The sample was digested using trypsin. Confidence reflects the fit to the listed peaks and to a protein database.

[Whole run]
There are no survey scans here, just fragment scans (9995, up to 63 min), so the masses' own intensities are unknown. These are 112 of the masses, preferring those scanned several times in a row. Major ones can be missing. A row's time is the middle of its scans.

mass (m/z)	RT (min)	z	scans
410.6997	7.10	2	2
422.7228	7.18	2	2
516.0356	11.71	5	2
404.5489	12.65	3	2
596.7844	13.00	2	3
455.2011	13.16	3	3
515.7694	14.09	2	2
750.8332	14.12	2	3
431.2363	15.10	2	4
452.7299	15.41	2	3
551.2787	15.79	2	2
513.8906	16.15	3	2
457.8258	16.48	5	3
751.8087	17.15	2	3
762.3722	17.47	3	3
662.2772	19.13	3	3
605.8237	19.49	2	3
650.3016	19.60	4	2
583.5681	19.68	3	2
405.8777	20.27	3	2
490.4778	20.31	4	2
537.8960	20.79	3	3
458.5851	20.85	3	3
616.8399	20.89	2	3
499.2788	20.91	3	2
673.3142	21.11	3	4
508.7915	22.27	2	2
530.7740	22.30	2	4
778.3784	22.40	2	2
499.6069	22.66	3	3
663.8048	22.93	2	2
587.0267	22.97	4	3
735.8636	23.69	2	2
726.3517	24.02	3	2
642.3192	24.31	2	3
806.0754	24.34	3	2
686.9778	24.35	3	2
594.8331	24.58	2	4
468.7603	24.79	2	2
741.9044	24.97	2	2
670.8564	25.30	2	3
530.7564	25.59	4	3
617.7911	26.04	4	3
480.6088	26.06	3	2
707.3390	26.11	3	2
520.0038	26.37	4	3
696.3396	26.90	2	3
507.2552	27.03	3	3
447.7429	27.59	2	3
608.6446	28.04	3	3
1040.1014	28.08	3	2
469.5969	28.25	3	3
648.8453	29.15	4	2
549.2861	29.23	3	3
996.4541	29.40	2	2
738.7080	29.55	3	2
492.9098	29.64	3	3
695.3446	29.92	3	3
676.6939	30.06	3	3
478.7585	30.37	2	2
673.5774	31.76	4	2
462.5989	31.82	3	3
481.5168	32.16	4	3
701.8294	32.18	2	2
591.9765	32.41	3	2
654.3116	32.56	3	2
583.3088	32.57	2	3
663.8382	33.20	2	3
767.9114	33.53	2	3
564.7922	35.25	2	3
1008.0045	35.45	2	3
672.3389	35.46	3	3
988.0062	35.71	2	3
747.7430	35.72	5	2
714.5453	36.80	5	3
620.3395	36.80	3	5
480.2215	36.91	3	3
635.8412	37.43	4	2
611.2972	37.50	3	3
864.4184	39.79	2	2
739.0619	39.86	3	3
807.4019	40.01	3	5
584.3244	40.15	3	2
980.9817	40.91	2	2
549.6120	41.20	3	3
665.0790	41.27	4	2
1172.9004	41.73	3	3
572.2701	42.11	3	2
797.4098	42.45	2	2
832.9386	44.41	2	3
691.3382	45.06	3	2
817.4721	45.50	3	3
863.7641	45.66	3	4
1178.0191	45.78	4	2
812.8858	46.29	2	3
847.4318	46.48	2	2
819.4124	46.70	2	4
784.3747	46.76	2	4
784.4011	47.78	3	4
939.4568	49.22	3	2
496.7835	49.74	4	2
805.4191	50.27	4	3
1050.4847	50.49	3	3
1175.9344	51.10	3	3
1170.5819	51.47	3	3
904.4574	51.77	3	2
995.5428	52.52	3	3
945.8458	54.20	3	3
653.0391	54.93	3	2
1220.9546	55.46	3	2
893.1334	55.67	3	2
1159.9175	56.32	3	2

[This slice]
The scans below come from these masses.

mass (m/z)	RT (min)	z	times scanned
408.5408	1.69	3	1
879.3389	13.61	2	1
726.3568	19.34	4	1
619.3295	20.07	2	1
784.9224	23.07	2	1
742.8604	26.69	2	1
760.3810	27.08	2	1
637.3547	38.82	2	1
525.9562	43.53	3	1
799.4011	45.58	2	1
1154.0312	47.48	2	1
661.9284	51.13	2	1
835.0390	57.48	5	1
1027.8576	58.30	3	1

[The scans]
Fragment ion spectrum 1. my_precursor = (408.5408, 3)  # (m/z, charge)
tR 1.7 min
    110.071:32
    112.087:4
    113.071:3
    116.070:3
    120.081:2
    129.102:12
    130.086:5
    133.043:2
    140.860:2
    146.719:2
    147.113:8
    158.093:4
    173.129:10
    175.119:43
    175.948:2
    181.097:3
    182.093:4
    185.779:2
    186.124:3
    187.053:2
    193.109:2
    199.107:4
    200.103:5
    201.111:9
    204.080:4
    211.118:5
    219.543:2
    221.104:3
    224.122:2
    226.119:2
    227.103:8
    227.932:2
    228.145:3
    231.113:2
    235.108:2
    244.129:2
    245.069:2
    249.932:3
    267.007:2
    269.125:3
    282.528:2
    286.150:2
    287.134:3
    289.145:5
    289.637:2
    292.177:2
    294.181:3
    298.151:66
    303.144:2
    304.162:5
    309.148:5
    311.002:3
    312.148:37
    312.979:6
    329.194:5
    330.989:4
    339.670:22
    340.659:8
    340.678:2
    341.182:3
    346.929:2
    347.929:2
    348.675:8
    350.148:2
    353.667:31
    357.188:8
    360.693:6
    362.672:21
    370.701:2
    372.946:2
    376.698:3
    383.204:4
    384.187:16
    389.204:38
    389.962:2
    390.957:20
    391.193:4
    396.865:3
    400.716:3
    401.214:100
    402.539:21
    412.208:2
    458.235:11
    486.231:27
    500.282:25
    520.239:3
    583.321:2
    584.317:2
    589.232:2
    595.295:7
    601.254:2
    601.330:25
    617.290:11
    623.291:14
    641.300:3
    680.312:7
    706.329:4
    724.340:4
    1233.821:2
ID: AREEHTVPER
Match confidence: very strong, 99%
Alternative assignments: none close
Peak assignments:
y1	175.12
y2	304.16
y3	401.21
y3++	201.11
y4	500.28
y5	601.33
b2	228.15
b3	357.19
b4	486.23
b5	623.29
b5++	312.15
b6	724.34
b6++	362.67
b7++	412.21
y1-NH3	158.09
y2-H2O	286.15
y2-NH3	287.13
y3-H2O	383.20
y3-NH3	384.19
y5-H2O	583.32
y6-H2O++	360.69
b2-NH3	211.12
b4-NH3++	235.11
b5-H2O++	303.14
b6-H2O	706.33
b6-H2O++	353.67
a3	329.19
a4	458.24
a5	595.30
parent-H2O+++	402.54
PE-CO internal	199.11
PE internal	227.10
imm(H)	110.07
imm(R-NH3)	112.09

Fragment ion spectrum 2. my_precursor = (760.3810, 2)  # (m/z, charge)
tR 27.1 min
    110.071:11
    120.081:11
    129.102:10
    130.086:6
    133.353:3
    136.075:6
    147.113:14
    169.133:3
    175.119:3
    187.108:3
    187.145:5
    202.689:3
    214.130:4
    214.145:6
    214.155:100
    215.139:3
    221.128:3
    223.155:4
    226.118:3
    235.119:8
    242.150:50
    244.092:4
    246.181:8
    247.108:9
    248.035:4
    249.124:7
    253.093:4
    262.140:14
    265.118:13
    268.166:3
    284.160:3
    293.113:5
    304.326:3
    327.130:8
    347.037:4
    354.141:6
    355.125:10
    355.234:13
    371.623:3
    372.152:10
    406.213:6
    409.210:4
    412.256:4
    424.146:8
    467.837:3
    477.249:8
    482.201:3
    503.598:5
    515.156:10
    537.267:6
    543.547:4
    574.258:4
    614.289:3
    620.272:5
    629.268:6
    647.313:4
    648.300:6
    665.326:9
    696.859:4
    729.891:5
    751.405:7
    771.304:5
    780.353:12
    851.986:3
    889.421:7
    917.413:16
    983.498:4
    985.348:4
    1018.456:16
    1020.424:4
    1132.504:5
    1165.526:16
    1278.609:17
ID: [Carbamidomethyl]-ALLFTHDQFQDK
Match confidence: moderate, 70%
Alternative assignments: none close
Peak assignments:
y1	147.11
y2	262.14
y4	537.27
y5	665.33
y6	780.35
y7	917.41
y8	1018.46
y9	1165.53
y10	1278.61
b2	242.15
b3	355.23
b8	983.50
y1-H2O	129.10
y1-NH3	130.09
y5-H2O	647.31
y5-NH3	648.30
y9-H2O++	574.26
a2	214.16
FT-CO internal	221.13
DQ internal	244.09
FT internal	249.12
HD internal	253.09
THD internal	354.14
THDQ internal	482.20
imm(H)	110.07
imm(F)	120.08

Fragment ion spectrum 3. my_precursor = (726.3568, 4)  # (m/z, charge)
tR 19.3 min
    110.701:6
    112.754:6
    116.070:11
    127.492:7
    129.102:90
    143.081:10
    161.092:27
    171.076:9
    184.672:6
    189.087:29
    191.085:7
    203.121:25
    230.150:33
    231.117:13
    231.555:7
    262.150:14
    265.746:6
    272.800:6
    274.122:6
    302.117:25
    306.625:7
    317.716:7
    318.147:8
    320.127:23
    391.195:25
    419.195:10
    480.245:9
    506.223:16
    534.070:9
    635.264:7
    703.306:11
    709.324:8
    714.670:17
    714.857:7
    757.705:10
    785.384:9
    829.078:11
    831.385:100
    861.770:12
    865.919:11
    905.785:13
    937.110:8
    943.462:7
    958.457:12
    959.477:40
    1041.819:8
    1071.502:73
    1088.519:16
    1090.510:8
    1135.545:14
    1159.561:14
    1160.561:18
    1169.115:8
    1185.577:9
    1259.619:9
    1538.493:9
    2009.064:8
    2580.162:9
ID: TSMVITKPEGQEQSQVAEKPVEDESR
Match confidence: very strong, 99%
Alternative assignments: none close
Peak assignments:
y2	262.15
y3	391.20
y4	506.22
y5	635.26
y7	831.39
y8	959.48
y8++	480.25
y9	1088.52
y10	1159.56
y15++	865.92
y17++	958.46
y19++	1071.50
y19+++	714.67
y20++	1135.55
y23+++	861.77
b2	189.09
b3	320.13
b4	419.20
b2-H2O	171.08
b3-H2O	302.12
a2	161.09
MV-CO internal	203.12
TK internal	230.15
MV internal	231.12
SMV internal	318.15
y10 isotope	1160.56

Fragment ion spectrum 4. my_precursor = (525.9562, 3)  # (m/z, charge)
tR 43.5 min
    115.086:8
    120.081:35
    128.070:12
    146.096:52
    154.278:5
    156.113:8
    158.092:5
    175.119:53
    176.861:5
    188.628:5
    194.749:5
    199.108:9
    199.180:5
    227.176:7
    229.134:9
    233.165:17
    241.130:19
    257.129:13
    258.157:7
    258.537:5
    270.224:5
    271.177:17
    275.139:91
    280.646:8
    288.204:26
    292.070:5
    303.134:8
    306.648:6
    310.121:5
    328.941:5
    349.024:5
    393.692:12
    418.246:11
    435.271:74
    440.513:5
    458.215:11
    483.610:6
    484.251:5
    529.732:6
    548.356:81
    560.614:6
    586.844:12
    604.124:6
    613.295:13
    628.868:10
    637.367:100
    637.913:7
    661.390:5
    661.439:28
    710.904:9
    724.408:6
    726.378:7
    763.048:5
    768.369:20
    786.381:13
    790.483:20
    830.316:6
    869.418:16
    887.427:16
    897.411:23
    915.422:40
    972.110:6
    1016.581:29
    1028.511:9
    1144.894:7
ID: [Delta:H(2)C(2)]-EFTRPEEIIFLR
Match confidence: strong, 90%
Alternative assignments: none close
Peak assignments:
y1	175.12
y2	288.20
y3	435.27
y4	548.36
y5	661.44
y6	790.48
y8	1016.58
y9++	586.84
y10++	637.37
y11++	710.90
b2	303.13
b4++	280.65
b6	786.38
b6++	393.69
b7	915.42
b7++	458.22
b8	1028.51
y1-NH3	158.09
y2-NH3	271.18
y3-NH3	418.25
b6-H2O	768.37
b7-H2O	897.41
a1	128.07
a2	275.14
a7	887.43
II-CO internal	199.18
II internal	227.18
TR internal	258.16
TRPE internal	484.25
imm(F)	120.08

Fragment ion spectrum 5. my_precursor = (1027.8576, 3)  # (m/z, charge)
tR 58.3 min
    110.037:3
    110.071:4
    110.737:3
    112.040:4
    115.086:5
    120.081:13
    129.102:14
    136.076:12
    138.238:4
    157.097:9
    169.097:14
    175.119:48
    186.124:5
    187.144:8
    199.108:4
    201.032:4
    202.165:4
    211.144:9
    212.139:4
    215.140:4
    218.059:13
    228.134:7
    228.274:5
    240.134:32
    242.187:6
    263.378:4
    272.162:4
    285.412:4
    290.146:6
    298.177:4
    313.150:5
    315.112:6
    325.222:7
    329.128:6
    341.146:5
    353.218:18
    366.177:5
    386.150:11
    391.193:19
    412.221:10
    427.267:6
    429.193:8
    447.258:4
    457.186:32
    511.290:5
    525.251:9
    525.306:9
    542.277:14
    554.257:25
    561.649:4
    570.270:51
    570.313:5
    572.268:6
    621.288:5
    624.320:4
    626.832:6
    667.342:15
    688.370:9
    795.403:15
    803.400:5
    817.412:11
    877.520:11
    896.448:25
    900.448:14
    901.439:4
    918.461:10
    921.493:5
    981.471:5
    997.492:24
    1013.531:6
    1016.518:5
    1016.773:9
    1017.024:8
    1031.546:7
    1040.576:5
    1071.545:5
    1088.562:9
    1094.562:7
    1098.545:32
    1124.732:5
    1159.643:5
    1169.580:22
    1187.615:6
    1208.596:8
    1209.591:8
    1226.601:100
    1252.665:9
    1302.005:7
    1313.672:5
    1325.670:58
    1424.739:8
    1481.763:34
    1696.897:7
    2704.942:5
ID: GC[Carbamidomethyl]PAALPLSNLYETLGVVGATTTQLYTDR
Match confidence: very strong, 99%
Alternative assignments: none close
Peak assignments:
y1	175.12
y2	290.15
y3	391.19
y4	554.26
y5	667.34
y6	795.40
y7	896.45
y8	997.49
y9	1098.55
y10	1169.58
y11	1226.60
y12	1325.67
y13	1424.74
y14	1481.76
b2	218.06
b3	315.11
b4	386.15
b5	457.19
b6	570.27
b11	1094.56
y11-H2O	1208.60
a5	429.19
a6	542.28
GV-CO internal	129.10
GV internal	157.10
PA internal	169.10
TL-CO internal	187.14
LP internal	211.14
TL internal	215.14
NL internal	228.13
PAA internal	240.13
TLG internal	272.16
PLS internal	298.18
C[Carbamidomethyl]PA internal	329.13
PAAL internal	353.22
PLSN internal	412.22
PLSNL internal	525.31
PLSNLY internal	688.37
imm(Y)	136.08
y11-H2O isotope	1209.59

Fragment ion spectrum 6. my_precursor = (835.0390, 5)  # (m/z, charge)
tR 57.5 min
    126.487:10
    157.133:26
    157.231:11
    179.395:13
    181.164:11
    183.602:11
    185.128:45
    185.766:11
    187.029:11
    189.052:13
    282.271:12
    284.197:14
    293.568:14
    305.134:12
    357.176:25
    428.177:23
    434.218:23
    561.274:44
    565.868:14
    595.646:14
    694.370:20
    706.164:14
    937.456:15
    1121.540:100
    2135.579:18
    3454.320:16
ID: ALVEQVDQLLTDYEIKDGHVILQLNSIPSNEFLC[Carbamidomethyl]VR via the M+2 peak
Match confidence: weak, 55%
Alternative assignments: none close
Peak assignments:
y3	434.22
y5	694.37
y7	937.46
y9	1121.54
y9++	561.27
b2	185.13
b3	284.20
a2	157.13
VEQ internal	357.18
PSNE internal	428.18

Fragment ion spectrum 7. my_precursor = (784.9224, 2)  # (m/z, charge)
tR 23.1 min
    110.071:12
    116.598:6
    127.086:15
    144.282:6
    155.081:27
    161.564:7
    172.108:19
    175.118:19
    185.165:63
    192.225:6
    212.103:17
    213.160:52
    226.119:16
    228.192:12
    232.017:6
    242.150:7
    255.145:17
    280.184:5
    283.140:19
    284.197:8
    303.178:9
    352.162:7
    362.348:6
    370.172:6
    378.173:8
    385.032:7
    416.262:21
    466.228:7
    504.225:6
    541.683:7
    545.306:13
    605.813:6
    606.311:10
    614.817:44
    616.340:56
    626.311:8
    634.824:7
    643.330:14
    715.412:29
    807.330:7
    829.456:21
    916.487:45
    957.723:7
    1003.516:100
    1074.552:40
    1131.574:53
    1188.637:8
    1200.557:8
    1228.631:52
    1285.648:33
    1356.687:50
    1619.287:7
ID: VLAGPGASSNVAELQR
Match confidence: very strong, 99%
Alternative assignments: none close
Peak assignments:
y1	175.12
y2	303.18
y3	416.26
y4	545.31
y5	616.34
y6	715.41
y7	829.46
y8	916.49
y9	1003.52
y10	1074.55
y11	1131.57
y12	1228.63
y12++	614.82
y13	1285.65
y13++	643.33
y14	1356.69
b2	213.16
b3	284.20
y12-H2O++	605.81
y12-NH3++	606.31
a2	185.17
GP-CO internal	127.09
GP internal	155.08
GPG internal	212.10
AGP internal	226.12
LQ internal	242.15
AGPG internal	283.14

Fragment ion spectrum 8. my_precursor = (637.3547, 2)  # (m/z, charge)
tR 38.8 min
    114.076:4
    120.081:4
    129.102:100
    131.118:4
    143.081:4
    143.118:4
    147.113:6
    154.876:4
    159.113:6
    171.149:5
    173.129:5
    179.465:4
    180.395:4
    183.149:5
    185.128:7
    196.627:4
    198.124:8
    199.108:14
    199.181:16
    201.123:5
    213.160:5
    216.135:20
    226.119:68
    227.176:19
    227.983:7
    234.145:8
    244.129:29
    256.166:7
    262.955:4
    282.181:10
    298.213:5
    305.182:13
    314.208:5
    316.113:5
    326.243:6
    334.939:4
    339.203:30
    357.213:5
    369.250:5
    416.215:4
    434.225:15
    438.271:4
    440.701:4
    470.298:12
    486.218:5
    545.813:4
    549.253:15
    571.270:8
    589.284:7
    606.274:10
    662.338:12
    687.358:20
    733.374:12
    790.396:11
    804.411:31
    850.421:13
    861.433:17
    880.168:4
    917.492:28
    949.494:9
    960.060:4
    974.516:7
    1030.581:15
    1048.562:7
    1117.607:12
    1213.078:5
ID: [Carbamidomethyl]-VSILAAIDEASK
Match confidence: strong, 90%
Alternative assignments: none close
Peak assignments:
y1	147.11
y2	234.15
y3	305.18
y4	434.23
y5	549.25
y6	662.34
y7	733.37
y8	804.41
y9	917.49
y10	1030.58
y11	1117.61
b2	244.13
b3	357.21
b4	470.30
y4-H2O	416.22
b2-H2O	226.12
b3-H2O	339.20
a1	129.10
a2	216.14
AA internal	143.08
SI-CO internal	173.13
LA internal	185.13
IL-CO internal	199.18
SI internal	201.12
IL internal	227.18
LAA internal	256.17
ILA internal	298.21
SIL internal	314.21
DEA internal	316.11
ILAA internal	369.25

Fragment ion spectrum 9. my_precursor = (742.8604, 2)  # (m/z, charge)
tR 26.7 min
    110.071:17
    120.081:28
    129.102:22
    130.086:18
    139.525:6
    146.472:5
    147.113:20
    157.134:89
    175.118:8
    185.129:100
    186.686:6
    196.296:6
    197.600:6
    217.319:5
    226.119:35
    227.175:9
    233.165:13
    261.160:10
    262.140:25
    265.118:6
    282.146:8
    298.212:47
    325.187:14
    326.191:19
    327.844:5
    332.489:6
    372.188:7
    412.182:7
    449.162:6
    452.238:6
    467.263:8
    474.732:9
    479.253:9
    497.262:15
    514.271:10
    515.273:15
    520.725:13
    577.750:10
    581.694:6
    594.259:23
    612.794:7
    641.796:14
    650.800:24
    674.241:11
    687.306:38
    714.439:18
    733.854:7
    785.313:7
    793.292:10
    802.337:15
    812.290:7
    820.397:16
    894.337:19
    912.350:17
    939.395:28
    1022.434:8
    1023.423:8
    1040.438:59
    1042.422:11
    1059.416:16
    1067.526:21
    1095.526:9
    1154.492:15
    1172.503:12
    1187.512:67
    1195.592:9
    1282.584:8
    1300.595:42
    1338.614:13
ID: ALLFTHDQFQDK with a sodium ion in place of a proton (+21.982 Da); the site is not settled
Match confidence: strong, 90%
Alternative assignments: none close
Peak assignments:
y1	147.11
y2	262.14
y6	802.34
y7	939.40
y8	1040.44
y8++	520.73
y9	1187.51
y9++	594.26
y10	1300.60
y10++	650.80
b2	185.13
b3	298.21
b7	820.40
b8++	474.73
b9	1095.53
b11	1338.61
y1-H2O	129.10
y1-NH3	130.09
y3-H2O	372.19
y6-NH3	785.31
y8-H2O	1022.43
y8-NH3	1023.42
y10-H2O	1282.58
y10-H2O++	641.80
a2	157.13
a9	1067.53
parent-H2O++	733.85
LL internal	227.18
LF-CO internal	233.17
LF internal	261.16
imm(H)	110.07
imm(F)	120.08

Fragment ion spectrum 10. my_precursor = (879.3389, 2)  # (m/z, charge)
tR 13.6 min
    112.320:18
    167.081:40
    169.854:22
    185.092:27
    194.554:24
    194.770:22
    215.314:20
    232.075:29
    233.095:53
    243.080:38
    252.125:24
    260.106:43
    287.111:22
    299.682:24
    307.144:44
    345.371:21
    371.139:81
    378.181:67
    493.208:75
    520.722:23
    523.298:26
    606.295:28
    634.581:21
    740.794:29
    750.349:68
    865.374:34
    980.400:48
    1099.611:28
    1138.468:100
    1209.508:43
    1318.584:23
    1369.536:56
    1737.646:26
ID: EMQC[Carbamidomethyl]AGTDDGSIDAC[Carbamidomethyl]K
Match confidence: very strong, 99%
Alternative assignments: none close
Peak assignments:
y2	307.14
y3	378.18
y4	493.21
y5	606.30
y7	750.35
y8	865.37
y9	980.40
y11	1138.47
y12	1209.51
y13	1369.54
y14-NH3++	740.79
b2-H2O	243.08
b3-H2O	371.14
a2	233.10
C[Carbamidomethyl]A internal	232.08
MQ internal	260.11

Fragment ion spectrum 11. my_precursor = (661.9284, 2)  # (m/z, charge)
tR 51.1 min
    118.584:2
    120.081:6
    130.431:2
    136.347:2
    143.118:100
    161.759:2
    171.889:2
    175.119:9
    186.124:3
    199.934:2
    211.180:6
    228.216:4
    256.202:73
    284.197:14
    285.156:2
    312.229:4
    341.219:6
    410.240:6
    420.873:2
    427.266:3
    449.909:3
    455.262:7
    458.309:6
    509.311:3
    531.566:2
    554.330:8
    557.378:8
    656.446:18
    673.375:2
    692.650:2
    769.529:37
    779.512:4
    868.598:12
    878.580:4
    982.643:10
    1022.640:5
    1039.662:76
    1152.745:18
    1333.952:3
ID: [Carbamidomethyl]-LLGNVLVVVLAR
Match confidence: strong, 85%
Alternative assignments: none close
Peak assignments:
y1	175.12
y4	458.31
y5	557.38
y6	656.45
y7	769.53
y8	868.60
y9	982.64
y10	1039.66
y11	1152.75
b2	284.20
b3	341.22
b4	455.26
b5	554.33
y10-NH3	1022.64
a1	143.12
a2	256.20
a4	427.27
LGN internal	285.16
VLV internal	312.23

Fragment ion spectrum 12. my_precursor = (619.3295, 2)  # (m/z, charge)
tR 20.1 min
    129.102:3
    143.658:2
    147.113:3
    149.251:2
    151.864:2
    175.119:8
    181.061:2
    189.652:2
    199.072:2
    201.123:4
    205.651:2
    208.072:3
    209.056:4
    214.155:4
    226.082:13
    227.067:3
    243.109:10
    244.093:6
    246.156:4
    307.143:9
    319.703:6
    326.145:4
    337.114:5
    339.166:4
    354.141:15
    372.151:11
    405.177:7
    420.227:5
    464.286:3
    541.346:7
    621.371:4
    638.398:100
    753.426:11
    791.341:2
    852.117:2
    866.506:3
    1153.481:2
ID: ENQIDPPVVAR
Match confidence: very strong, 99%
Alternative assignments: none close
Peak assignments:
y1	175.12
y2	246.16
y5	541.35
y6	638.40
y6++	319.70
y7	753.43
y8	866.51
b2	244.09
b3	372.15
y6-NH3	621.37
b2-H2O	226.08
b2-NH3	227.07
b3-H2O	354.14
NQ internal	243.11
PPVVA internal	464.29

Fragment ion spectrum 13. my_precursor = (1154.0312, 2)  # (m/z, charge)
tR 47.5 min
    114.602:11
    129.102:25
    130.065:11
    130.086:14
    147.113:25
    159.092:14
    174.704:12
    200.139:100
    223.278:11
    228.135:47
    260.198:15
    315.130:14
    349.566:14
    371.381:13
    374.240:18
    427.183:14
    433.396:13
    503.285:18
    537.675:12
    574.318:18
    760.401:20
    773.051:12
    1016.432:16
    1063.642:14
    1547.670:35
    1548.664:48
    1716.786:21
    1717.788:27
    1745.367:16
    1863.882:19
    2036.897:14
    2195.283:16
ID: NLTDFAEQYSIQDWAENLK + a sodium ion in place of a proton (+21.982 Da) (site open)
Match confidence: strong, 90%
Alternative assignments: none close
Peak assignments:
y1	147.11
y2	260.20
y3	374.24
y4	503.29
y5	574.32
y6	760.40
y14	1716.79
b2	228.14
b13	1547.67
y1-H2O	129.10
y1-NH3	130.09
b4-NH3	427.18
a2	200.14
AEN internal	315.13
imm(W)	159.09
b13 isotope	1548.66
y14 isotope	1717.79

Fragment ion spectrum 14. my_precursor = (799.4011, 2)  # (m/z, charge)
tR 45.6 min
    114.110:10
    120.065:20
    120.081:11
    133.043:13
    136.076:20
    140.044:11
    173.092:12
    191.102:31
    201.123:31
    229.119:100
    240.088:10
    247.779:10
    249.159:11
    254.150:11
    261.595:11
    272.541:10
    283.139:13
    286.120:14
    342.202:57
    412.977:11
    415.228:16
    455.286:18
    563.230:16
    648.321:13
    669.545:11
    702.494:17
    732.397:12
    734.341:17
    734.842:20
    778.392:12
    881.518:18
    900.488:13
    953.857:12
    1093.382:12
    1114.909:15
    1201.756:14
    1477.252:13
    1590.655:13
ID: VELLYNPAFC[Carbamidomethyl]SLAT
Match confidence: very strong, 99%
Alternative assignments: none close
Peak assignments:
y1	120.07
y2	191.10
b2	229.12
b3	342.20
b4	455.29
b6	732.40
b8	900.49
y2-H2O	173.09
a2	201.12
NPA internal	283.14
PAFC[Carbamidomethyl]S internal	563.23
imm(F)	120.08
imm(C(cam))	133.04
imm(Y)	136.08

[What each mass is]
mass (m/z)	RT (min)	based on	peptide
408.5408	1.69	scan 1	AREEHTVPER
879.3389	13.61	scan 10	EMQC[Carbamidomethyl]AGTDDGSIDAC[Carbamidomethyl]K
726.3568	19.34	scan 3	TSMVITKPEGQEQSQVAEKPVEDESR
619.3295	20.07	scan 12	ENQIDPPVVAR
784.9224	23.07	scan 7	VLAGPGASSNVAELQR
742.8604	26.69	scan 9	ALLFTHDQFQDK, carrying a sodium ion in place of a proton (+21.982 Da) at an undetermined site
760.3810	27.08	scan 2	[Carbamidomethyl]-ALLFTHDQFQDK (uncertain)
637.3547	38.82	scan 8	[Carbamidomethyl]-VSILAAIDEASK
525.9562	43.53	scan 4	[Delta:H(2)C(2)]-EFTRPEEIIFLR
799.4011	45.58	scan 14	VELLYNPAFC[Carbamidomethyl]SLAT
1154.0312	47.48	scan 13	NLTDFAEQYSIQDWAENLK, carrying a sodium ion in place of a proton (+21.982 Da) at an undetermined site
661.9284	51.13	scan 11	[Carbamidomethyl]-LLGNVLVVVLAR
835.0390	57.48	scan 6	ALVEQVDQLLTDYEIKDGHVILQLNSIPSNEFLC[Carbamidomethyl]VR via the M+2 peak (uncertain)
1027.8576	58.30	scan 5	GC[Carbamidomethyl]PAALPLSNLYETLGVVGATTTQLYTDR